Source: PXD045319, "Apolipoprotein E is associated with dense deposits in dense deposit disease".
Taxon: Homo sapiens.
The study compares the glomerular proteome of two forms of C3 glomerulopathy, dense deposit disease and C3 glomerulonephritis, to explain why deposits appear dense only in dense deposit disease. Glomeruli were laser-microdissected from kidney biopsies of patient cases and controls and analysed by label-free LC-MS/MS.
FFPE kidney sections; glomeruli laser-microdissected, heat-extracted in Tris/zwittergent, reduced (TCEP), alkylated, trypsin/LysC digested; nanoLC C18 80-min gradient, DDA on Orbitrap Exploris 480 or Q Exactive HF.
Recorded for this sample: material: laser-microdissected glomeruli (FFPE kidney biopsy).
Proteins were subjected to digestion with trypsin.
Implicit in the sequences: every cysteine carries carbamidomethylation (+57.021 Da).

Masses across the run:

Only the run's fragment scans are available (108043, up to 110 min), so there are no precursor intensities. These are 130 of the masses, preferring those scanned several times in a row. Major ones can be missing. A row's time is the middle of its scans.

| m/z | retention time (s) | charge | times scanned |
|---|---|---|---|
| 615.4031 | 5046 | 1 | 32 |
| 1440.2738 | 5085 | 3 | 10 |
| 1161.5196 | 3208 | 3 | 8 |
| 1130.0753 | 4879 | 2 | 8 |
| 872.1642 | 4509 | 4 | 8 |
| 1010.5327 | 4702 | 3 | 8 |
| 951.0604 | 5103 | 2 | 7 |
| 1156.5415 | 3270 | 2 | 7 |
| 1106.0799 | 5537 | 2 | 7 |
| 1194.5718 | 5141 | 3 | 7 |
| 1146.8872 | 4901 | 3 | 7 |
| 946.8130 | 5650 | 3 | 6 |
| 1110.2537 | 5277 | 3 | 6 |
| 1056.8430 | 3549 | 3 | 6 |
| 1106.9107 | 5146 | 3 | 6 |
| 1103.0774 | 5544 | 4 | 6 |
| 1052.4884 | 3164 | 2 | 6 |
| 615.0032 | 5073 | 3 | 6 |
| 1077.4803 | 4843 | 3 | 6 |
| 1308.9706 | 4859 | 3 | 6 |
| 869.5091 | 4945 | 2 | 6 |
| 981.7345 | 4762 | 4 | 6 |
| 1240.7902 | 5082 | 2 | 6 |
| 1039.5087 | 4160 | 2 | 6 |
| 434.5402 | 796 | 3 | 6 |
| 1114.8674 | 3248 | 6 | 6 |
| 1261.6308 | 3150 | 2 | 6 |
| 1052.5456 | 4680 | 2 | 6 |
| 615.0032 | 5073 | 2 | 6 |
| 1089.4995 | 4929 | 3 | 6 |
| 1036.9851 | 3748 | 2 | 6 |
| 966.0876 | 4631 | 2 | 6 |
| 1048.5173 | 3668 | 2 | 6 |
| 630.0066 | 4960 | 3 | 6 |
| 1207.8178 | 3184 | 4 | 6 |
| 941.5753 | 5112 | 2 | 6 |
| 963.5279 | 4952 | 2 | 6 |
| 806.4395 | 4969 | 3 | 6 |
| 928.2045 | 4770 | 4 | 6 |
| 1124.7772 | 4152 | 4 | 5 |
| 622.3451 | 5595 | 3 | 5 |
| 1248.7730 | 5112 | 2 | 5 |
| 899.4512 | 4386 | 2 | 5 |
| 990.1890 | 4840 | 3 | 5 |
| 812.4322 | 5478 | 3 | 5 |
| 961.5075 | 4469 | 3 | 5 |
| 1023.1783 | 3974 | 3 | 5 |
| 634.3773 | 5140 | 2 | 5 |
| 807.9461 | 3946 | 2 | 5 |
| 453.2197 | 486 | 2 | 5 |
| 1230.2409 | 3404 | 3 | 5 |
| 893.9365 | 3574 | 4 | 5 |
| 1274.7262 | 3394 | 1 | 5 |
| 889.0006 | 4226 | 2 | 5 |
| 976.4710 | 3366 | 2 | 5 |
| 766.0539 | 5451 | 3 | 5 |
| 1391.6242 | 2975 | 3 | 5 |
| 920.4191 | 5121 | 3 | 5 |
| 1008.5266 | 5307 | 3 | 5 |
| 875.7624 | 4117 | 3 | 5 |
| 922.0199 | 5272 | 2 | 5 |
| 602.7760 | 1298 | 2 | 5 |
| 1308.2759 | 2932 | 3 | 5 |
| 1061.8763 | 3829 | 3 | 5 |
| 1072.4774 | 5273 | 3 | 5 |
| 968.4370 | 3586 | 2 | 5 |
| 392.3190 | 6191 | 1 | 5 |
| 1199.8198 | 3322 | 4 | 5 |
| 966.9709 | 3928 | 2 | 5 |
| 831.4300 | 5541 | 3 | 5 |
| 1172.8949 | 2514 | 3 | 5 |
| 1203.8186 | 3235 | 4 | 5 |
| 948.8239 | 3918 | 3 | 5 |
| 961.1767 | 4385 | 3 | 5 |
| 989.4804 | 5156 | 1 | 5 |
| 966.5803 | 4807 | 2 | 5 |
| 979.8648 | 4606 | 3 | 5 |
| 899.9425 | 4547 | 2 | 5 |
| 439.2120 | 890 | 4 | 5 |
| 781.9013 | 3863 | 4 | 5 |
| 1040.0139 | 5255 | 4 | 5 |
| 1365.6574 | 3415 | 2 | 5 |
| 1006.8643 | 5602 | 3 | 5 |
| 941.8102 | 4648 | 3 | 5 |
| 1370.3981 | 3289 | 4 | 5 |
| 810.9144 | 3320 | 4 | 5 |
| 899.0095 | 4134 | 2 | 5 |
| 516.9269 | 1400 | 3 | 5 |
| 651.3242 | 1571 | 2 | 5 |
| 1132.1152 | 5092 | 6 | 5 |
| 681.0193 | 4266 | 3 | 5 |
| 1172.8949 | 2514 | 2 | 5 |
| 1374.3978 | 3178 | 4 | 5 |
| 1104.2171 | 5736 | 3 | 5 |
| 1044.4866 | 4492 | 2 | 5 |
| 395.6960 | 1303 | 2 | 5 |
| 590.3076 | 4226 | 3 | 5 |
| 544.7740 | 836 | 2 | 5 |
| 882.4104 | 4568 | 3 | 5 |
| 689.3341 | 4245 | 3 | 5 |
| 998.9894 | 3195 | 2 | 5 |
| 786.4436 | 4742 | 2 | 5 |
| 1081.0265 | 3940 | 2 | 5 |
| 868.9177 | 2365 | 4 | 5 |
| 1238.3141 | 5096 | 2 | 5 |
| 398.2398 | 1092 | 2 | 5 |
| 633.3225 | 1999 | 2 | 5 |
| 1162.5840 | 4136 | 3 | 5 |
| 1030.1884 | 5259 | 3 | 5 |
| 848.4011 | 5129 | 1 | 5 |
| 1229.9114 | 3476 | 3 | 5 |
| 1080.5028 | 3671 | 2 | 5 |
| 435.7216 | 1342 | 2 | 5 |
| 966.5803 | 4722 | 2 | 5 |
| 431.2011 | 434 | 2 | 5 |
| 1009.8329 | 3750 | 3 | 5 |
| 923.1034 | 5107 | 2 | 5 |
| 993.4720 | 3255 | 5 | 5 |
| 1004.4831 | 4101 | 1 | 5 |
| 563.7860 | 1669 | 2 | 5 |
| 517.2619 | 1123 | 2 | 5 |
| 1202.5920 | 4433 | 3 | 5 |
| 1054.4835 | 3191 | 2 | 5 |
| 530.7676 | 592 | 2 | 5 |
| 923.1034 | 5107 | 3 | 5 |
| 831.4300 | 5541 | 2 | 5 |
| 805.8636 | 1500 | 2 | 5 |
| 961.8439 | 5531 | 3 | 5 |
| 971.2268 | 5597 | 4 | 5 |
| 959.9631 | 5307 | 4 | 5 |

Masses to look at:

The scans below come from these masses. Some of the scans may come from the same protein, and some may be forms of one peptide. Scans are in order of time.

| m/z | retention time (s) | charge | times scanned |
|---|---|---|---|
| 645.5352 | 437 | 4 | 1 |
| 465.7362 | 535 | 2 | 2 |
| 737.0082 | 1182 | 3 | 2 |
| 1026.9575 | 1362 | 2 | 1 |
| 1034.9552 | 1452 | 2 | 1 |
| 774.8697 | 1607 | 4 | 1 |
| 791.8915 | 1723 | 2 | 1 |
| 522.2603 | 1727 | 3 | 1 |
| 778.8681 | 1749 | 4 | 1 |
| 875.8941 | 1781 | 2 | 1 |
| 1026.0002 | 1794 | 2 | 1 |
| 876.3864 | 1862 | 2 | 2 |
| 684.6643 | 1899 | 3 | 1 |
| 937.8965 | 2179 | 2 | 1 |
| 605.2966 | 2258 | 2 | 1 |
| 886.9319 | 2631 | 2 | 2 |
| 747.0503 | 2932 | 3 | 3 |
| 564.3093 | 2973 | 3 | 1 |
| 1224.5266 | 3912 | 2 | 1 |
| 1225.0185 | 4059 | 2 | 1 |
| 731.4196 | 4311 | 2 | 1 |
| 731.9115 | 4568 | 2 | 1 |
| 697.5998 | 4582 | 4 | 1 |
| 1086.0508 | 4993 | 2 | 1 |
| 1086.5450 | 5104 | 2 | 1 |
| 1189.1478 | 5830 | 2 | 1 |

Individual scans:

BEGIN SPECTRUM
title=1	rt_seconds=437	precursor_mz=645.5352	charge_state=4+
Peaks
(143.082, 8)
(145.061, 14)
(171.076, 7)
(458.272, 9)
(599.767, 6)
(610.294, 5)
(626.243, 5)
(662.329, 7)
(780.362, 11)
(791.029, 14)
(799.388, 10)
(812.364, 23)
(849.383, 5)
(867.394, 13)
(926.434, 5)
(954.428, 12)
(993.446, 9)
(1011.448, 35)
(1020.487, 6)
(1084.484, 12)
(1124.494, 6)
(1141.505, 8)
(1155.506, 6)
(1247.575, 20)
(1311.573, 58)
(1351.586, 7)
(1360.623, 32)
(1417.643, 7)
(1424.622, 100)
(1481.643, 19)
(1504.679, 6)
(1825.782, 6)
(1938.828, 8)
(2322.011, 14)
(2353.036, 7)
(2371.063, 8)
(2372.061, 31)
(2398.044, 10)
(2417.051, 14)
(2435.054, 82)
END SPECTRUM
Match: none found

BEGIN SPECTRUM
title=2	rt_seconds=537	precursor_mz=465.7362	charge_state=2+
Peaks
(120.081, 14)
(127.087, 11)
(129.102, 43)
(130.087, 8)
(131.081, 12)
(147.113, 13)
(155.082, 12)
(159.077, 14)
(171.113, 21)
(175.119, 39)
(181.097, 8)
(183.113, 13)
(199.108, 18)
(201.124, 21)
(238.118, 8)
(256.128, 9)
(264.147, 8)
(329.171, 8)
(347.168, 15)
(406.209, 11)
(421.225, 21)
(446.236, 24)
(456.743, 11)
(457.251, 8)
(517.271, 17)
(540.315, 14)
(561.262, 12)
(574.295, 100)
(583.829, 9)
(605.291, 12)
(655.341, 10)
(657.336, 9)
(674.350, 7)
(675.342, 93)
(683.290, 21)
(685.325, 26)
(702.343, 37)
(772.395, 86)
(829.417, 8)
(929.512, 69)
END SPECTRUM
Match: TGPTGAVGDR
Chance of being right: 99%
Alternatives: n/a
Protein: Collagen alpha-2(IV) chain (COL4A2, P08572)
Interpreted peaks: y1+ = 175.119, y3+ = 347.168, y4+ = 446.236, y5+ = 517.271, y6+ = 574.295, y7+ = 675.342, y8+ = 772.395, y9+ = 829.417, b2+ = 159.077, b3+ = 256.128, y7-H2O+ = 657.336, y7-H2O++ = 329.171, y9-H2O++ = 406.209, b3-H2O+ = 238.118, a2+ = 131.081, internal-GP-CO = 127.087, internal-GP = 155.082, internal-AV = 171.113, internal-PT-H2O = 181.097, internal-PT = 199.108

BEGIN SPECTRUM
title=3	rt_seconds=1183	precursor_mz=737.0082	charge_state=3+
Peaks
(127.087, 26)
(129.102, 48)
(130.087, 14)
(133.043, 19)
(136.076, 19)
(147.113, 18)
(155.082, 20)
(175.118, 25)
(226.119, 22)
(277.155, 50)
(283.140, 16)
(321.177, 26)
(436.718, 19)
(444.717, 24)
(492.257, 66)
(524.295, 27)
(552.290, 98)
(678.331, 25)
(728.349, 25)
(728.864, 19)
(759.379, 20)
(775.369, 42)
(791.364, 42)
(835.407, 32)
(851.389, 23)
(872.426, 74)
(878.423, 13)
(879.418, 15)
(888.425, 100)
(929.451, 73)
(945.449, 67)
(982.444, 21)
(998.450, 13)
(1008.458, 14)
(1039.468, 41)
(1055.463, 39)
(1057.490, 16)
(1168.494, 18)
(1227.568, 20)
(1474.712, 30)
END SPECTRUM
Match: RGPP[Oxidation]GAP[Oxidation]GEMGPQGPP[Oxidation]GEP[Oxidation]GFR
Chance of being right: 35%
Alternatives: RGPP[Oxidation]GAPGEM[Oxidation]GPQGPP[Oxidation]GEP[Oxidation]GFR (25%)
The peaks do not settle the modification site.
Protein: Collagen alpha-2(IV) chain (COL4A2, P08572), if the peptide is right
Interpreted peaks, taking the likeliest candidate: y1+ = 175.118, y4+ = 492.257, y6+ = 678.331, y7+ = 791.364, y8+ = 888.425, y8++ = 444.717, y9+ = 945.449, y12+ = 1227.568, y20++ = 998.450, b6+ = 552.290, b9+ = 851.389, b10+ = 982.444, b11+ = 1039.468, a6+ = 524.295, internal-GP-CO = 127.087, internal-GP = 155.082, internal-PQ = 226.119, internal-GPQ = 283.140

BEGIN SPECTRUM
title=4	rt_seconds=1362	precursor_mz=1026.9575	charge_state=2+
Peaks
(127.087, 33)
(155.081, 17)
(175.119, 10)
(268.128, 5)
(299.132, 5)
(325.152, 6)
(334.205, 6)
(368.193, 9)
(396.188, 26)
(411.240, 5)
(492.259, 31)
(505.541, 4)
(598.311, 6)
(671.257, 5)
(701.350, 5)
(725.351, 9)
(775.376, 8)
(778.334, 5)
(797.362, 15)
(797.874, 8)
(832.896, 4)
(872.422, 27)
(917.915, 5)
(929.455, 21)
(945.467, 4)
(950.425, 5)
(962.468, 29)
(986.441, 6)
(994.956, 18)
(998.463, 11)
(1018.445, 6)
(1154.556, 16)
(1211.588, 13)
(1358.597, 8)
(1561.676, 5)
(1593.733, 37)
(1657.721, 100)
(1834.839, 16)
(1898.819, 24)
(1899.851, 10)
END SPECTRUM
Match: GPP[Oxidation]GAP[Oxidation]GEM[Oxidation]GPQGPPGEP[Oxidation]GFR
Chance of being right: 75%
Alternatives: n/a
Protein: Collagen alpha-2(IV) chain (COL4A2, P08572), if the peptide is right
Interpreted peaks: y1+ = 175.119, y4+ = 492.259, y7+ = 775.376, y8+ = 872.422, y9+ = 929.455, y11+ = 1154.556, y12+ = 1211.588, y13+ = 1358.597, y16+ = 1657.721, y19+ = 1898.819, y20++ = 998.463, b2+ = 155.081, b3+ = 268.128, b4+ = 325.152, b5+ = 396.188, b17+ = 1561.676, y16-CH4SO+ = 1593.733, y19-CH4SO+ = 1834.839, b9-CH4SO+ = 778.334, a2+ = 127.087, a5+ = 368.193, p-CH4SO++ = 994.956, p-NH3++ = 1018.445

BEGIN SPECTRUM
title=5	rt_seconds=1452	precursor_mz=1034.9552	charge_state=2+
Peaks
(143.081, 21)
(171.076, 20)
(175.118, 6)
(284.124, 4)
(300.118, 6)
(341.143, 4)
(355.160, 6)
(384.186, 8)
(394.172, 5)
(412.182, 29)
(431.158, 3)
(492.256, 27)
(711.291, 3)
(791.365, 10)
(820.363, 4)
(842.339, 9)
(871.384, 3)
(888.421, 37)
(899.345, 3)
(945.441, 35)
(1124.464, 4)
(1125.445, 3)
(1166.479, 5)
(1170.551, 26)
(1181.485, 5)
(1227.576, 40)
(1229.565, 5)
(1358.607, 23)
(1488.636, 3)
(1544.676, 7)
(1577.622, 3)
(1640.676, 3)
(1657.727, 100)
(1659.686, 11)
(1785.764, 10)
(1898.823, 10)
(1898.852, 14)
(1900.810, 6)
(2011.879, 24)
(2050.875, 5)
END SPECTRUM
Match: GP[Oxidation]P[Oxidation]GAP[Oxidation]GEMGPQGPP[Oxidation]GEP[Oxidation]GFR
Chance of being right: 75%
Alternatives: n/a
Protein: Collagen alpha-2(IV) chain (COL4A2, P08572), if the peptide is right
Interpreted peaks: y1+ = 175.118, y4+ = 492.256, y7+ = 791.365, y8+ = 888.421, y9+ = 945.441, y11+ = 1170.551, y12+ = 1227.576, y13+ = 1358.607, y15+ = 1544.676, y16+ = 1657.727, y18+ = 1785.764, y19+ = 1898.823, y20+ = 2011.879, b2+ = 171.076, b3+ = 284.124, b4+ = 341.143, b5+ = 412.182, b8+ = 711.291, b9+ = 842.339, b10+ = 899.345, b12+ = 1124.464, b13+ = 1181.485, y8-NH3+ = 871.384, y16-H2O++ = 820.363, b5-H2O+ = 394.172, a2+ = 143.081, a5+ = 384.186, internal-P[Oxidation]GE = 300.118, internal-P[Oxidation]P[Oxidation]GA = 355.160, internal-P[Oxidation]GEM = 431.158

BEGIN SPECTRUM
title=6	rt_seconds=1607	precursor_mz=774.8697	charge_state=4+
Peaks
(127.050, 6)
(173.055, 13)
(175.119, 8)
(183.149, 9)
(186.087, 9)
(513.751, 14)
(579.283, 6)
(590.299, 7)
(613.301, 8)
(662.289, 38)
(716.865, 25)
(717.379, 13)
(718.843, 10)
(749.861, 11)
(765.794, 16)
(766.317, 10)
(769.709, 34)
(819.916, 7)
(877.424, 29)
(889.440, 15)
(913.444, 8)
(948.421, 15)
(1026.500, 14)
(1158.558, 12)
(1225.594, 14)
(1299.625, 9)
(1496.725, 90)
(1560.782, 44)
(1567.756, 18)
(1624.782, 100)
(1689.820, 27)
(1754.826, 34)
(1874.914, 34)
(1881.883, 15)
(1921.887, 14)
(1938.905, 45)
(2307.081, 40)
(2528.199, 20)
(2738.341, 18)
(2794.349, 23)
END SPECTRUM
Match: GDEGPIGHQGPIGQEGAPGRP[Oxidation]GSPGLP[Oxidation]GM[Oxidation]P[Oxidation]GR
Chance of being right: 10%
Alternatives: GDEGPIGHQGPIGQEGAPGRPGSP[Oxidation]GLP[Oxidation]GM[Oxidation]P[Oxidation]GR (10%); GDEGPIGHQGPIGQEGAP[Oxidation]GRPGSPGLP[Oxidation]GM[Oxidation]P[Oxidation]GR (10%)
The peaks do not settle the modification site.
Protein: Collagen alpha-2(IV) chain (COL4A2, P08572), if the peptide is right
Interpreted peaks, taking the likeliest candidate: y1+ = 175.119, y6+ = 662.289, y15+ = 1496.725, y16+ = 1567.756, y17+ = 1624.782, y18++ = 877.424, y19+ = 1881.883, y20+ = 1938.905, y21++ = 1026.500, y26+ = 2528.199, y28+ = 2738.341, y28+++ = 913.444, b2+ = 173.055, b10+ = 948.421, b12+ = 1158.558, y17-CH4SO+ = 1560.782, y18-CH4SO+ = 1689.820, y20-CH4SO+ = 1874.914, y20-NH3+ = 1921.887, internal-QG = 186.087

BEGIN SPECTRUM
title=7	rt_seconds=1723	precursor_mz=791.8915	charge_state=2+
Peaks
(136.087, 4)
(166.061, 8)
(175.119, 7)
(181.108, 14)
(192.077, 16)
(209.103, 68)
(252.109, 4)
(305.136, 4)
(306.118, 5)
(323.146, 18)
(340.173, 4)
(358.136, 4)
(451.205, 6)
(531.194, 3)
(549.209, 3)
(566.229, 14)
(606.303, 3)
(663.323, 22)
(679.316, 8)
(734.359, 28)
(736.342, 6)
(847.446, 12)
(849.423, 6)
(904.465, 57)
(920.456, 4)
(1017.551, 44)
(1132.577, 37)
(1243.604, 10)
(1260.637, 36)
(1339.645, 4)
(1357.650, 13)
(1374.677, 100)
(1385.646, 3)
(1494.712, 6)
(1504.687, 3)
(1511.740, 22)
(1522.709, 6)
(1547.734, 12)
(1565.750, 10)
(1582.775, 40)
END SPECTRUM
Match: AHNQDLGLAGSCLAR
Chance of being right: 99%
Alternatives: n/a
Protein: Collagen alpha-2(IV) chain (COL4A2, P08572)
Interpreted peaks: y1+ = 175.119, y5+ = 606.303, y6+ = 663.323, y7+ = 734.359, y8+ = 847.446, y9+ = 904.465, y10+ = 1017.551, y11+ = 1132.577, y12+ = 1260.637, y13+ = 1374.677, y14+ = 1511.740, b2+ = 209.103, b3+ = 323.146, b4+ = 451.205, b5+ = 566.229, b6+ = 679.316, b7+ = 736.342, b8+ = 849.423, b9+ = 920.456, y12-NH3+ = 1243.604, y13-NH3+ = 1357.650, y14-NH3+ = 1494.712, b3-H2O+ = 305.136, b3-NH3+ = 306.118, b5-NH3+ = 549.209, a2+ = 181.108, p+ = 1582.775, internal-HN = 252.109, internal-NQD = 358.136

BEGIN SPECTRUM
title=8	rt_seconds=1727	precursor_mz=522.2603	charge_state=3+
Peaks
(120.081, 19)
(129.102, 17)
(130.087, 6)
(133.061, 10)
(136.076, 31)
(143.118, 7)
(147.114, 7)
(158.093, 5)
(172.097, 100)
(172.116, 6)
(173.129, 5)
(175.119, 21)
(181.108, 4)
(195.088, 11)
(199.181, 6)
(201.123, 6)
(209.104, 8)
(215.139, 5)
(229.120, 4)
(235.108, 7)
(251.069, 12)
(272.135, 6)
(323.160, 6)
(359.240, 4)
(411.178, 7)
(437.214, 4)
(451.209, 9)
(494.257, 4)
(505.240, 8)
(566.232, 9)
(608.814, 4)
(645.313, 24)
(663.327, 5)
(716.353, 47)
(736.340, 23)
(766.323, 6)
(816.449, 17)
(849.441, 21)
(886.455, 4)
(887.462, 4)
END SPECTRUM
Relative to scan 7, this peptide measures about 18.01 Da lighter. Shared peaks include scan 7's b2+, b4+, b5+, b7+ and y1+. Moved by the same mass: that scan's y6+ to 645.313, y7+ to 716.353, y9+ to 886.455.
Match: AHNQDLGLAGS[Dehydrated]CLAR
Chance of being right: 85%
Alternatives: n/a
Protein: Collagen alpha-2(IV) chain (COL4A2, P08572)
Interpreted peaks: y1+ = 175.119, y3+ = 359.240, y6+ = 645.313, y6++ = 323.160, y7+ = 716.353, y9+ = 886.455, b2+ = 209.104, b4+ = 451.209, b5+ = 566.232, b7+ = 736.340, y1-NH3+ = 158.093, a2+ = 181.108

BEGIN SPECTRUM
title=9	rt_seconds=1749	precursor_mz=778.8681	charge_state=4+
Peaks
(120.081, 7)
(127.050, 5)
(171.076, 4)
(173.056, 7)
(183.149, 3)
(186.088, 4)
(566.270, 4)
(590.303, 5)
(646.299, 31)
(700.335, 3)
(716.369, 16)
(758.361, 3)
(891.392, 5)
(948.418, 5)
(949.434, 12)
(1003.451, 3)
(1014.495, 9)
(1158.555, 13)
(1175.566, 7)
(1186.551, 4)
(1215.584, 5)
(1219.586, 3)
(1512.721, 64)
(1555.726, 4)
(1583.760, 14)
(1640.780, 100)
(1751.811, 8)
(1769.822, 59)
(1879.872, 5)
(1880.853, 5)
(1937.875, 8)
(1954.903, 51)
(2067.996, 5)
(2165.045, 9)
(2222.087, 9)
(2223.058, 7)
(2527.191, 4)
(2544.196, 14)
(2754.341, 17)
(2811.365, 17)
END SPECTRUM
Match: GDEGPIGHQGPIGQEGAP[Oxidation]GRP[Oxidation]GSP[Oxidation]GLP[Oxidation]GMP[Oxidation]GR
Chance of being right: 40%
Alternatives: GDEGPIGHQGPIGQEGAP[Oxidation]GRP[Oxidation]GSP[Oxidation]GLPGM[Oxidation]P[Oxidation]GR (15%); GDEGPIGHQGPIGQEGAP[Oxidation]GRP[Oxidation]GSP[Oxidation]GLP[Oxidation]GM[Oxidation]PGR (15%)
The peaks do not settle the modification site.
Protein: Collagen alpha-2(IV) chain (COL4A2, P08572), if the peptide is right
Interpreted peaks, taking the likeliest candidate: y6+ = 646.299, y12+ = 1186.551, y14++ = 700.335, y15+ = 1512.721, y16+ = 1583.760, y17+ = 1640.780, y18+ = 1769.822, y20+ = 1954.903, y21+ = 2067.996, y22+ = 2165.045, y24++ = 1175.566, y26+ = 2544.196, y28+ = 2754.341, y29+ = 2811.365, b2+ = 173.056, b9+ = 891.392, b10+ = 948.418, b12+ = 1158.555, b13+ = 1215.584, y18-H2O+ = 1751.811, y19-H2O+ = 1879.872, y19-NH3+ = 1880.853, y20-NH3+ = 1937.875, y26-NH3+ = 2527.191, internal-P[Oxidation]G = 171.076, internal-QG = 186.088, internal-PIGHQG = 590.303

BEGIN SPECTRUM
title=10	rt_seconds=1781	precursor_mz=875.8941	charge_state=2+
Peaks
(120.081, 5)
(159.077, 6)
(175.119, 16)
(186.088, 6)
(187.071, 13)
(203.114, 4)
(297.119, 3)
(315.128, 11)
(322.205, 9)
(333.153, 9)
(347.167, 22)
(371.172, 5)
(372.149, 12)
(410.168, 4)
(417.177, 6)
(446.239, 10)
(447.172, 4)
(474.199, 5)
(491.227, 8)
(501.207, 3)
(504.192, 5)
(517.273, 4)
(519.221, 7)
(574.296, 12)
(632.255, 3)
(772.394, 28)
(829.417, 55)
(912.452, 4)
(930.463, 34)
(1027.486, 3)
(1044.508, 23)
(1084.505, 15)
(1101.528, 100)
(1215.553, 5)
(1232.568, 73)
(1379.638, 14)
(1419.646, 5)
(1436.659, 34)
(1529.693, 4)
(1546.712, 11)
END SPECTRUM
Relative to scan 2, the neutral mass is about 820.32 Da heavier. Shared peaks include that scan's y1+, y3+, y4+, y5+, y6+, y8+ and y9+.
Match: GEQGFMGNTGPTGAVGDR
Chance of being right: 99%
Alternatives: n/a
Protein: Collagen alpha-2(IV) chain (COL4A2, P08572)
Interpreted peaks: y1+ = 175.119, y3+ = 347.167, y4+ = 446.239, y5+ = 517.273, y6+ = 574.296, y8+ = 772.394, y9+ = 829.417, y10+ = 930.463, y11+ = 1044.508, y12+ = 1101.528, y13+ = 1232.568, y14+ = 1379.638, y15+ = 1436.659, b2+ = 187.071, b3+ = 315.128, b4+ = 372.149, b5+ = 519.221, y10-H2O+ = 912.452, y11-NH3+ = 1027.486, y12-NH3+ = 1084.505, y13-NH3+ = 1215.553, y16-H2O+ = 1546.712, b3-H2O+ = 297.119, b5-H2O+ = 501.207, b6-H2O+ = 632.255, a2+ = 159.077, a5+ = 491.227, internal-QG = 186.088, internal-QGF = 333.153, Imm-F = 120.081

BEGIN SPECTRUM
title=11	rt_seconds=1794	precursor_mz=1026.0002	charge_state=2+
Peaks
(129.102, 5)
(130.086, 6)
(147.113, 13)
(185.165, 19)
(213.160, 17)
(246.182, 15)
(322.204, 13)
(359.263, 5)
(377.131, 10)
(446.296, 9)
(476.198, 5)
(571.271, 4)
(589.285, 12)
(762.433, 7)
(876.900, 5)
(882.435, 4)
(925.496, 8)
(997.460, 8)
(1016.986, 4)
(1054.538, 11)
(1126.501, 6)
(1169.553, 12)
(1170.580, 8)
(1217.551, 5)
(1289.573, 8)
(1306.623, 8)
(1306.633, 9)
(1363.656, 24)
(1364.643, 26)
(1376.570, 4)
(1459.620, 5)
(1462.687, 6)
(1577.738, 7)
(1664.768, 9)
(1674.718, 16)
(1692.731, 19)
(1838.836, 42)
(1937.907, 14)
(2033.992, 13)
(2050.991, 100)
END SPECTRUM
Match: IVSSSDVGHDEYSTQSLVK
Chance of being right: 99%
Alternatives: n/a
Protein: Spectrin beta chain, non-erythrocytic 1 (SPTBN1, Q01082)
Interpreted peaks: y1+ = 147.113, y2+ = 246.182, y3+ = 359.263, y4+ = 446.296, y7+ = 762.433, y8+ = 925.496, y9+ = 1054.538, y10+ = 1169.553, y11+ = 1306.623, y12+ = 1363.656, y14+ = 1577.738, y15+ = 1664.768, y17+ = 1838.836, y18+ = 1937.907, b2+ = 213.160, b6+ = 589.285, b9+ = 882.435, b10+ = 997.460, b11+ = 1126.501, b12+ = 1289.573, b16+ = 1692.731, y1-H2O+ = 129.102, y1-NH3+ = 130.086, b6-H2O+ = 571.271, b14-H2O+ = 1459.620, b16-H2O+ = 1674.718, a2+ = 185.165, p-H2O++ = 1016.986, p+ = 2050.991, internal-SSSD = 377.131

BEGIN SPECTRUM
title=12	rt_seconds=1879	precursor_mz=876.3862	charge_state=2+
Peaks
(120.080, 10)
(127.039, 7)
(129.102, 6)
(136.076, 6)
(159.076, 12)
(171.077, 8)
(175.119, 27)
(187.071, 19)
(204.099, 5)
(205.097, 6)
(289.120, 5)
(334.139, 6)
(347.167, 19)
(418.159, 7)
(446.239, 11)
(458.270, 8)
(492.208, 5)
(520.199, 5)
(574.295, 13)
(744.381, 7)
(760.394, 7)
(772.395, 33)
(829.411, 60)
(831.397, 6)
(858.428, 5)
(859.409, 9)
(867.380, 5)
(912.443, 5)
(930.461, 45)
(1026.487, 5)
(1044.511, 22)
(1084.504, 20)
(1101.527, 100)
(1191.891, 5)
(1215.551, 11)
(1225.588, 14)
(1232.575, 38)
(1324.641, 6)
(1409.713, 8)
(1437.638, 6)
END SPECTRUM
Against scan 10, this peptide measures about 0.98 Da heavier. Shared peaks include scan 10's y4+, y6+, y8+, y9+, y10+, y11+, y12+ and y13+. Shifted by that mass: scan 10's b5+ to 520.199.
Match: GEQ[Deamidated]GFMGNTGPTGAVGDR
Chance of being right: 80%
Alternatives: n/a
Protein: Collagen alpha-2(IV) chain (COL4A2, P08572), if the peptide is right
Interpreted peaks: y1+ = 175.119, y3+ = 347.167, y4+ = 446.239, y6+ = 574.295, y8+ = 772.395, y9+ = 829.411, y10+ = 930.461, y11+ = 1044.511, y12+ = 1101.527, y13+ = 1232.575, b2+ = 187.071, b5+ = 520.199, y10-H2O+ = 912.443, y11-H2O+ = 1026.487, y12-NH3+ = 1084.504, y13-NH3+ = 1215.551, a2+ = 159.076, a5+ = 492.208, p-H2O++ = 867.380, internal-GF = 205.097, internal-Q[Deamidated]GF = 334.139, Imm-F = 120.080

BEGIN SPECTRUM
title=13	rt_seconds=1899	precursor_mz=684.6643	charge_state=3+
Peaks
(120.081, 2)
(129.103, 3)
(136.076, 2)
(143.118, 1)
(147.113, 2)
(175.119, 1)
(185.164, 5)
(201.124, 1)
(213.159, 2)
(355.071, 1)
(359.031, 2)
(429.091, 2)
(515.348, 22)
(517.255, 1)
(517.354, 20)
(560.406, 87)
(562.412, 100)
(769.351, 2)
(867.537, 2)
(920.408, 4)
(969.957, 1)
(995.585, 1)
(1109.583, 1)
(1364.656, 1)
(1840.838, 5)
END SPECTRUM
Match: IVSSSDVGHDEYSTQ[Deamidated]SLVK
Chance of being right: 45%
Alternatives: n/a
Protein: Spectrin beta chain, non-erythrocytic 1 (SPTBN1, Q01082), if the peptide is right
Interpreted peaks: y1+ = 147.113, y12+ = 1364.656, y17++ = 920.408, y18++ = 969.957, b2+ = 213.159, y1-H2O+ = 129.103, a2+ = 185.164, Imm-Y = 136.076

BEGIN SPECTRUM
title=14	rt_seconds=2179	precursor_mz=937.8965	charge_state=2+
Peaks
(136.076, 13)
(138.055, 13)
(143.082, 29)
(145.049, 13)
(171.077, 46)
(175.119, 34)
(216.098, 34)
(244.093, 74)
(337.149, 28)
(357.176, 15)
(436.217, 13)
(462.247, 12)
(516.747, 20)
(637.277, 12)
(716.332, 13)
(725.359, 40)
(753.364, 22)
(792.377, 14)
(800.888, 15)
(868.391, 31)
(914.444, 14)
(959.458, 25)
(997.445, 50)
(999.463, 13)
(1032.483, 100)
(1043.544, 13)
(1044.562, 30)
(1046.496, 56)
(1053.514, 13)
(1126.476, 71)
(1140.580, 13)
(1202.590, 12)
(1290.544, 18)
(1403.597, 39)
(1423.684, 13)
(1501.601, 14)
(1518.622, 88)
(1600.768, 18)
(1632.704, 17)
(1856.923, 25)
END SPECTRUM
Match: NEIDNYEEDYQK[Formyl]MR
Chance of being right: 90%
Alternatives: n/a
Protein: Spectrin beta chain, non-erythrocytic 1 (SPTBN1, Q01082)
Interpreted peaks: y1+ = 175.119, y3+ = 462.247, y5+ = 753.364, y6+ = 868.391, y7+ = 997.445, y8+ = 1126.476, y10+ = 1403.597, y11+ = 1518.622, b2+ = 244.093, b3+ = 357.176, y11-NH3+ = 1501.601, a2+ = 216.098, Imm-Y = 136.076

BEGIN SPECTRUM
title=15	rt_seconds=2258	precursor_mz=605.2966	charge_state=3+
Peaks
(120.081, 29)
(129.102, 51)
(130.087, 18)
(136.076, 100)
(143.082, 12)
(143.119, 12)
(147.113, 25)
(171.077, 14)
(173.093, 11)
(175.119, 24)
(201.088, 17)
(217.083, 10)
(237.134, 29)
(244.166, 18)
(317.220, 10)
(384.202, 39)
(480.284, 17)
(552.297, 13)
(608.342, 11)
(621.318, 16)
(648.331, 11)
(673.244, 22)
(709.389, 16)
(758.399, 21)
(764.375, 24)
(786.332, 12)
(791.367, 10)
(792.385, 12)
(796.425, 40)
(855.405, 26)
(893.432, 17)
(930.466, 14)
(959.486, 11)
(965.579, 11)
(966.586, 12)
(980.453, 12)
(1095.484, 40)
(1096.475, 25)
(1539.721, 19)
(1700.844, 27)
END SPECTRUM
Match: VHFPASTDYSTQYGLK
Chance of being right: 99%
Alternatives: n/a
Protein: Plakophilin-4 (PKP4, Q99569)
Interpreted peaks: y1+ = 147.113, y3+ = 317.220, y4+ = 480.284, y5+ = 608.342, y6+ = 709.389, y7+ = 796.425, y8+ = 959.486, b2+ = 237.134, b3+ = 384.202, b5+ = 552.297, b8+ = 855.405, y1-H2O+ = 129.102, y1-NH3+ = 130.087, b6-H2O+ = 621.318, internal-TD = 217.083, Imm-F = 120.081, Imm-Y = 136.076

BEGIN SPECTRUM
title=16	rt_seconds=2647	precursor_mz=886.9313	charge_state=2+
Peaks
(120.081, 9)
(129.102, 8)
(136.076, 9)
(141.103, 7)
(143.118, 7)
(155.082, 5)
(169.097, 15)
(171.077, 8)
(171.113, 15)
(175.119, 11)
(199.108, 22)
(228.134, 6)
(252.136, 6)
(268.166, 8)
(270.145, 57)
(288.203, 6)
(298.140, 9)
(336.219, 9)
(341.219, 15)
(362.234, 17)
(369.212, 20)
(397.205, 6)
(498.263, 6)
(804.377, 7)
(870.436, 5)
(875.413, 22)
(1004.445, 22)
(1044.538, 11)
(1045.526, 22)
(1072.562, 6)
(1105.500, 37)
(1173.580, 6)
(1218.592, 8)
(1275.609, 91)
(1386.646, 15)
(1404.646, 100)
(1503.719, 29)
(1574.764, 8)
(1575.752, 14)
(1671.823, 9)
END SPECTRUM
Match: TPAVEGLTEAEEEELR
Chance of being right: 99%
Alternatives: n/a
Protein: Tumor protein D54 (TPD52L2, O43399)
Interpreted peaks: y1+ = 175.119, y2+ = 288.203, y6+ = 804.377, y7+ = 875.413, y8+ = 1004.445, y9+ = 1105.500, y10+ = 1218.592, y11+ = 1275.609, y12+ = 1404.646, y13+ = 1503.719, y14+ = 1574.764, y15+ = 1671.823, b2+ = 199.108, b3+ = 270.145, b4+ = 369.212, b5+ = 498.263, y12-H2O+ = 1386.646, b3-H2O+ = 252.136, a2+ = 171.113, a4+ = 341.219, internal-PA-CO = 141.103, internal-PA = 169.097, internal-PAV = 268.166, internal-PAVE = 397.205

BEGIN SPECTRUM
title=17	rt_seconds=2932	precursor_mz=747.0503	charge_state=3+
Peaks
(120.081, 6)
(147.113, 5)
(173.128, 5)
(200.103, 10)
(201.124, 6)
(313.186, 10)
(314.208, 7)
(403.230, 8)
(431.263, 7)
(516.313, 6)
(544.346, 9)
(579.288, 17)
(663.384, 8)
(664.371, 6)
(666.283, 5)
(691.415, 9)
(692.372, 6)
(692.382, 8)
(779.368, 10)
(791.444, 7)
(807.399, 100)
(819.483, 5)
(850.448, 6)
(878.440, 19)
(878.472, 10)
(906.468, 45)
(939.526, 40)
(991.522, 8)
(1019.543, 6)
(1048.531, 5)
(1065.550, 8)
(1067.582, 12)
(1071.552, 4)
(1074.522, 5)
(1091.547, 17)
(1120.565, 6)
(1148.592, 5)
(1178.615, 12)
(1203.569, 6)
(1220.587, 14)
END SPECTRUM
Match: LGE[Methyl]HNIEVLEGNEQFINAAK
Chance of being right: 20%
Alternatives: LGEHNIE[Methyl]VLEGNEQFINAAK (20%)
The peaks do not settle the modification site.
Protein: Serine protease 1 (PRSS1, P07477) (or a close relative), if the peptide is right
Interpreted peaks, taking the likeliest candidate: y1+ = 147.113, y4+ = 403.230, y5+ = 516.313, y6+ = 663.384, y7+ = 791.444, y10+ = 1091.547, y11+ = 1220.587, b7+ = 807.399, b8+ = 906.468, b9+ = 1019.543, b10+ = 1148.592, y2-NH3+ = 201.124, y10-NH3+ = 1074.522, y11-NH3+ = 1203.569, a8+ = 878.472, Imm-F = 120.081

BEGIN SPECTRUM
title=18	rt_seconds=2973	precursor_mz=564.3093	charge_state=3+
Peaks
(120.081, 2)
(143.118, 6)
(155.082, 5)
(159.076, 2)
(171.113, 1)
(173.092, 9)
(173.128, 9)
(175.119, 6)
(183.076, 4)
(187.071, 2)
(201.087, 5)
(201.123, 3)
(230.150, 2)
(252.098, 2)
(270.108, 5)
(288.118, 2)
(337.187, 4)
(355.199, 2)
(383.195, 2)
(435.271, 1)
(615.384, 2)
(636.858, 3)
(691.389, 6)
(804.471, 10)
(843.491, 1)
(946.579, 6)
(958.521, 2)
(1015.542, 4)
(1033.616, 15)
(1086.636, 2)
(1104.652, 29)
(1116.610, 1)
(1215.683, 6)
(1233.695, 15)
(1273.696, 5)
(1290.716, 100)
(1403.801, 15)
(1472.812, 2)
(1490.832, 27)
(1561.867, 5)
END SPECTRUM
Match: EASLGEASK[Methyl]LQQFLR
Chance of being right: 90%
Alternatives: n/a
Protein: Spectrin beta chain, non-erythrocytic 1 (SPTBN1, Q01082)
Interpreted peaks: y1+ = 175.119, y3+ = 435.271, y5+ = 691.389, y6+ = 804.471, y7+ = 946.579, y8+ = 1033.616, y9+ = 1104.652, y10+ = 1233.695, y11+ = 1290.716, y12+ = 1403.801, y13+ = 1490.832, y14+ = 1561.867, b2+ = 201.087, b3+ = 288.118, y9-H2O+ = 1086.636, y10-H2O+ = 1215.683, y11-NH3+ = 1273.696, y11-H2O++ = 636.858, y13-H2O+ = 1472.812, b2-H2O+ = 183.076, b3-H2O+ = 270.108, b4-H2O+ = 383.195, a2+ = 173.092, internal-LG-CO = 143.118, internal-AS = 159.076, internal-LG = 171.113, internal-SL-CO = 173.128, internal-GE = 187.071, internal-SL = 201.123, internal-SK[Methyl] = 230.150, Imm-F = 120.081

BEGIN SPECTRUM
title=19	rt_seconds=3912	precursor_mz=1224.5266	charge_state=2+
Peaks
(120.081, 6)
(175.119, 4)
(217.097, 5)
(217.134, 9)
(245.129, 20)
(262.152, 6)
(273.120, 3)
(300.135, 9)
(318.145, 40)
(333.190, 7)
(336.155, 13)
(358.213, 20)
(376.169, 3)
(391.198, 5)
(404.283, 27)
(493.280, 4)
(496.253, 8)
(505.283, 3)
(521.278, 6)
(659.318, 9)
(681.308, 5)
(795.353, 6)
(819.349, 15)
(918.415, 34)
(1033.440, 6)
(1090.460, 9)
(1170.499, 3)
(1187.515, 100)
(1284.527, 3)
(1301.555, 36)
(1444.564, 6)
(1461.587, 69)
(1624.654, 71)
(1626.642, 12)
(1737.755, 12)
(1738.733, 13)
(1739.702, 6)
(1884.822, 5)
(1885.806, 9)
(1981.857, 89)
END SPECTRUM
Match: FSTMPFLYCNPGDVCYYASR
Chance of being right: 99%
Alternatives: n/a
Protein: Collagen alpha-2(IV) chain (COL4A2, P08572)
Interpreted peaks: y1+ = 175.119, y2+ = 262.152, y3+ = 333.190, y4+ = 496.253, y5+ = 659.318, y6+ = 819.349, y7+ = 918.415, y8+ = 1033.440, y9+ = 1090.460, y10+ = 1187.515, y11+ = 1301.555, y12+ = 1461.587, y13+ = 1624.654, y14+ = 1737.755, y15+ = 1884.822, y16+ = 1981.857, b3+ = 336.155, y2-NH3+ = 245.129, y10-NH3+ = 1170.499, y11-NH3+ = 1284.527, y12-NH3+ = 1444.564, b2-H2O+ = 217.097, b3-H2O+ = 318.145, internal-PFL = 358.213, internal-MPF = 376.169, internal-PFLY = 521.278, internal-PFLYC = 681.308, internal-PFLYCN = 795.353, Imm-F = 120.081

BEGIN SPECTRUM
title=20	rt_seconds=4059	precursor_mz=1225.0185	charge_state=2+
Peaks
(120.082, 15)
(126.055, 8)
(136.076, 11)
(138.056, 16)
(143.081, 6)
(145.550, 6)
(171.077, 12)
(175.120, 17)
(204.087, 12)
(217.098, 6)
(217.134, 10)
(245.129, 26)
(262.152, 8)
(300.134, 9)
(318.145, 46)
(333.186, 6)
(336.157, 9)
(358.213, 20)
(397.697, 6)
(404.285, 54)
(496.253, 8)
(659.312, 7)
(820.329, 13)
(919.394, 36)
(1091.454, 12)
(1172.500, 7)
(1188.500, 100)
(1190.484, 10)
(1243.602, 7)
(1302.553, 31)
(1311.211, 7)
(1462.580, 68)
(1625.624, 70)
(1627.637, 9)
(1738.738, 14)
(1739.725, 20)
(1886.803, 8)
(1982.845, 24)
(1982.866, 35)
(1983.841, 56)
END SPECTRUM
Match: not identified

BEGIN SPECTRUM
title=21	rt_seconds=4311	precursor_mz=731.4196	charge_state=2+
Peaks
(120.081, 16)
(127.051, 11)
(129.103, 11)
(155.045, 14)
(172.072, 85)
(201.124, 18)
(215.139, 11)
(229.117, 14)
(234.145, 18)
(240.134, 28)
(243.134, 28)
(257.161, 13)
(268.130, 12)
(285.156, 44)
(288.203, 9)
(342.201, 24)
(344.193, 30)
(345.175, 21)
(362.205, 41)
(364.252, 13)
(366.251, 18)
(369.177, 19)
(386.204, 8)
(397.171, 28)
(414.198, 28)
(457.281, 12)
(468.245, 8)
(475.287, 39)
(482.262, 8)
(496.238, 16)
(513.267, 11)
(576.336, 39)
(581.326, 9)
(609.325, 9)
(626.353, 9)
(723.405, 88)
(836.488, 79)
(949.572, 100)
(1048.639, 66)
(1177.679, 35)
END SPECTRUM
Match: GNLEVLLFTIQSK
Chance of being right: 99%
Alternatives: n/a
Protein: Spectrin beta chain, non-erythrocytic 1 (SPTBN1, Q01082) (or a close relative)
Interpreted peaks: y2+ = 234.145, y3+ = 362.205, y4+ = 475.287, y5+ = 576.336, y6+ = 723.405, y7+ = 836.488, y8+ = 949.572, y9+ = 1048.639, y10+ = 1177.679, b2+ = 172.072, b3+ = 285.156, b4+ = 414.198, b5+ = 513.267, b6+ = 626.353, y1-H2O+ = 129.103, y3-H2O+ = 344.193, y3-NH3+ = 345.175, y4-H2O+ = 457.281, b2-NH3+ = 155.045, b3-NH3+ = 268.130, b4-NH3+ = 397.171, b5-NH3+ = 496.238, b6-NH3+ = 609.325, a3+ = 257.161, a4+ = 386.204, internal-EV-CO = 201.124, internal-TI = 215.139, internal-EV = 229.117, internal-LE = 243.134, internal-LEV = 342.201, Imm-F = 120.081

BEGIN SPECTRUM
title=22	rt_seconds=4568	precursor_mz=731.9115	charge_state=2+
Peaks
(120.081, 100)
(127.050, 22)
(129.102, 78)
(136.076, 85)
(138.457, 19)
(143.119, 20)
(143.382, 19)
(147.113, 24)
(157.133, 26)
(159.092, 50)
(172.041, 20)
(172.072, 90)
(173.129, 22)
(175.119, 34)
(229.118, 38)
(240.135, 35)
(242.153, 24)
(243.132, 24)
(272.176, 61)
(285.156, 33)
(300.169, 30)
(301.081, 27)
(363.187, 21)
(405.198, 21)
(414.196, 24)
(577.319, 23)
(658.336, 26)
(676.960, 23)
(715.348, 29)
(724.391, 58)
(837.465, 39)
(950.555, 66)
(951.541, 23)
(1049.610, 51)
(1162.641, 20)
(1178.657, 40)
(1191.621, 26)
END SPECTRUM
Against scan 21, the neutral mass is about 0.98 Da heavier. The peaks in common include scan 21's b2+, b3+ and b4+. Moved by the same mass: that scan's y3+ to 363.187, y5+ to 577.319, y6+ to 724.391, y7+ to 837.465, y8+ to 950.555.
Match: GNLEVLLFTIQ[Deamidated]SK
Chance of being right: 95%
Alternatives: n/a
Protein: Spectrin beta chain, non-erythrocytic 1 (SPTBN1, Q01082) (or a close relative)
Interpreted peaks: y1+ = 147.113, y3+ = 363.187, y5+ = 577.319, y6+ = 724.391, y7+ = 837.465, y8+ = 950.555, y9+ = 1049.610, y10+ = 1178.657, b2+ = 172.072, b3+ = 285.156, b4+ = 414.196, y1-H2O+ = 129.102, internal-EV = 229.118, internal-LE = 243.132, Imm-F = 120.081

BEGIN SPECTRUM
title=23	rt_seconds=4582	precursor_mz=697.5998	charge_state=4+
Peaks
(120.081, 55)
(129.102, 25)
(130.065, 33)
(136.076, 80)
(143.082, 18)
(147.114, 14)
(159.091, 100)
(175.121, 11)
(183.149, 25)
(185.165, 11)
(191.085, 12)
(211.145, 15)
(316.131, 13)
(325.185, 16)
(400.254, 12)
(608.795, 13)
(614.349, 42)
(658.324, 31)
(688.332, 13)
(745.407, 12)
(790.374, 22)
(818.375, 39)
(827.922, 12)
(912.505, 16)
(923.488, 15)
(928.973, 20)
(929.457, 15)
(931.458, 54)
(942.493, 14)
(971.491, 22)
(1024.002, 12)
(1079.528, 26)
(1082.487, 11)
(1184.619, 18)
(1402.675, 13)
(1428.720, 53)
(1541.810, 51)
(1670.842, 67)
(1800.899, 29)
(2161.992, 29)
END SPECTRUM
Match: SMGGKEDLIWELLNQAQEHFGK[Methyl]DK
Chance of being right: 30%
Alternatives: SMGGKEDLIWELLNQAQEHFGKD[Methyl]K (5%)
The peaks do not settle the modification site.
Protein: Serotransferrin (TF, P02787), if the peptide is right
Interpreted peaks, taking the likeliest candidate: y1+ = 147.114, y6+ = 745.407, y11++ = 658.324, y12+ = 1428.720, y13+ = 1541.810, y14+ = 1670.842, y15++ = 928.973, b8+ = 818.375, b9+ = 931.458, y1-H2O+ = 129.102, a2+ = 191.085, a8+ = 790.374, internal-WE = 316.131, Imm-F = 120.081, Imm-W = 159.091

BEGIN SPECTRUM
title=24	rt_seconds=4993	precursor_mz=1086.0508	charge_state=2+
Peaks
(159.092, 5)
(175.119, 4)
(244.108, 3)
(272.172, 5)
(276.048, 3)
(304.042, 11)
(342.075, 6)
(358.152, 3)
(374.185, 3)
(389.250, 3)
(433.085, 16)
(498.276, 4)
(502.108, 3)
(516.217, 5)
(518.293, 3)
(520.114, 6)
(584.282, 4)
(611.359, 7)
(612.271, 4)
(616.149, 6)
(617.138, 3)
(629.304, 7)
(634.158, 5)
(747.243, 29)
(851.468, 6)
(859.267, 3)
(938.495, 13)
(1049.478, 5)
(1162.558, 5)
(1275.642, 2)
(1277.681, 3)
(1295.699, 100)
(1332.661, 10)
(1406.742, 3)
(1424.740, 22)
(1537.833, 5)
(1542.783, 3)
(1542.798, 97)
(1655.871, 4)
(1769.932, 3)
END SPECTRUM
Match: SAGWNIPIGLLYCDLPEPR
Chance of being right: 99%
Alternatives: n/a
Protein: Serotransferrin (TF, P02787)
Interpreted peaks: y1+ = 175.119, y2+ = 272.172, y8+ = 1049.478, y9+ = 1162.558, y10+ = 1275.642, y11+ = 1332.661, y13+ = 1542.798, y14+ = 1655.871, y15+ = 1769.932, b5+ = 516.217, b6+ = 629.304, b6-NH3+ = 612.271, internal-GWN = 358.152, Imm-W = 159.092

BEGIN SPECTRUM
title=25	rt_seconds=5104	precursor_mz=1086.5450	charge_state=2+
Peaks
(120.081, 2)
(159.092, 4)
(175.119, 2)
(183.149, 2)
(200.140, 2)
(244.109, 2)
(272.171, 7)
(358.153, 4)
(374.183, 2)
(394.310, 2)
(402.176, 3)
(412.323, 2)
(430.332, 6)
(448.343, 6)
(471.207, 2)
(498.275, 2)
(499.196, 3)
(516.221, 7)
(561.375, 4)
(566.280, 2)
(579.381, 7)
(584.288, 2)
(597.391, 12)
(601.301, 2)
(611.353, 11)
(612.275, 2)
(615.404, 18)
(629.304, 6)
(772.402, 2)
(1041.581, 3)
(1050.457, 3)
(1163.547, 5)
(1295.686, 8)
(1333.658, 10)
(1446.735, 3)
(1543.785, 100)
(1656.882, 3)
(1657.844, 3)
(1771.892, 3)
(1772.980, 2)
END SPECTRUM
Match: unidentified

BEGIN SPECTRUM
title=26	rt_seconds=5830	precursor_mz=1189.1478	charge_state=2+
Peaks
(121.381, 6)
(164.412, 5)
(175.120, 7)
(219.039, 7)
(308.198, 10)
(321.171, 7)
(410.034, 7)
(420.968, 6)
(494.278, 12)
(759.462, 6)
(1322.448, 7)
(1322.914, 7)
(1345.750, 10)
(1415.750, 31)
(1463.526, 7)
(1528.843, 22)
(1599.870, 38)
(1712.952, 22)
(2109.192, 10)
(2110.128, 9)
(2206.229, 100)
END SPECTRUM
Match: GNPPLWLALANNLEDIASTLVR
Chance of being right: 90%
Alternatives: n/a
Protein: Rabankyrin-5 (ANKFY1, Q9P2R3)
Interpreted peaks: y1+ = 175.120, y7+ = 759.462, y13+ = 1415.750, y14+ = 1528.843, y15+ = 1599.870, y16+ = 1712.952, y19+ = 2109.192, y20+ = 2206.229, internal-PPL = 308.198, internal-PPLW = 494.278

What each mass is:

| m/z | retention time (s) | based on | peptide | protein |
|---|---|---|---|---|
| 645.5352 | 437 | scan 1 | not assigned | - |
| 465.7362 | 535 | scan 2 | TGPTGAVGDR | COL4A2 |
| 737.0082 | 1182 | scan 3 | RGPP[Oxidation]GAP[Oxidation]GEMGPQGPP[Oxidation]GEP[Oxidation]GFR (only a guess) | COL4A2, if the peptide is right |
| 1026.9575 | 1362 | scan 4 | GPP[Oxidation]GAP[Oxidation]GEM[Oxidation]GPQGPPGEP[Oxidation]GFR (uncertain) | COL4A2, if the peptide is right |
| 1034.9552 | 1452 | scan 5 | GP[Oxidation]P[Oxidation]GAP[Oxidation]GEMGPQGPP[Oxidation]GEP[Oxidation]GFR (uncertain) | COL4A2, if the peptide is right |
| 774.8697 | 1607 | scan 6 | GDEGPIGHQGPIGQEGAPGRP[Oxidation]GSPGLP[Oxidation]GM[Oxidation]P[Oxidation]GR (only a guess) | COL4A2, if the peptide is right |
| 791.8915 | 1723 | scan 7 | AHNQDLGLAGSCLAR | COL4A2 |
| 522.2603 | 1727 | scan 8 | AHNQDLGLAGS[Dehydrated]CLAR | COL4A2 |
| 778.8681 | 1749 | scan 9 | GDEGPIGHQGPIGQEGAP[Oxidation]GRP[Oxidation]GSP[Oxidation]GLP[Oxidation]GMP[Oxidation]GR (only a guess) | COL4A2, if the peptide is right |
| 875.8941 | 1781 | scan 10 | GEQGFMGNTGPTGAVGDR | COL4A2 |
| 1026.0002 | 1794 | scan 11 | IVSSSDVGHDEYSTQSLVK | SPTBN1 |
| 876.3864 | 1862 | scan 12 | GEQ[Deamidated]GFMGNTGPTGAVGDR (uncertain) | COL4A2, if the peptide is right |
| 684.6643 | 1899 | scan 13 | IVSSSDVGHDEYSTQ[Deamidated]SLVK (only a guess) | SPTBN1, if the peptide is right |
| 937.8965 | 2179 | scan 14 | NEIDNYEEDYQK[Formyl]MR | SPTBN1 |
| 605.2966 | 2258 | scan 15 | VHFPASTDYSTQYGLK | PKP4 |
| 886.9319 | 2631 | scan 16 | TPAVEGLTEAEEEELR | TPD52L2 |
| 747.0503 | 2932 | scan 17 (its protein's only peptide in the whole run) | LGE[Methyl]HNIEVLEGNEQFINAAK (only a guess) | PRSS1 (or a close relative), if the peptide is right (rests on one peptide) |
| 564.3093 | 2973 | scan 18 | EASLGEASK[Methyl]LQQFLR | SPTBN1 |
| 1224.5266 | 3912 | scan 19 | FSTMPFLYCNPGDVCYYASR | COL4A2 |
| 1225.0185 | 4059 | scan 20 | not assigned | - |
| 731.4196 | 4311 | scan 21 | GNLEVLLFTIQSK | SPTBN1 (or a close relative) |
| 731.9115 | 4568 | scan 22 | GNLEVLLFTIQ[Deamidated]SK | SPTBN1 (or a close relative) |
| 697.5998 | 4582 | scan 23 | SMGGKEDLIWELLNQAQEHFGK[Methyl]DK (only a guess) | TF, if the peptide is right |
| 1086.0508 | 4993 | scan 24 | SAGWNIPIGLLYCDLPEPR | TF |
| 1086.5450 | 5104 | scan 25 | not assigned | - |
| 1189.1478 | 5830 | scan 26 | GNPPLWLALANNLEDIASTLVR | ANKFY1 |

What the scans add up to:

- Scans 2, 7, 8, 10 and 19: 4 peptides of Collagen alpha-2(IV) chain (COL4A2, P08572). These scans cover residues 1350-1367 and 1526-1560 of its 1712 residues. Scans 3, 4, 5, 6, 9 and 12 may belong here too.
- Scans 11, 14, 18, 21 and 22: 4 peptides of Spectrin beta chain, non-erythrocytic 1 (SPTBN1, Q01082). These scans cover residues 360-372, 766-784, 1055-1069 and 1109-1122 of its 2364 residues. 1 of the peptides could also come from a close relative. Scan 13 may belong here too.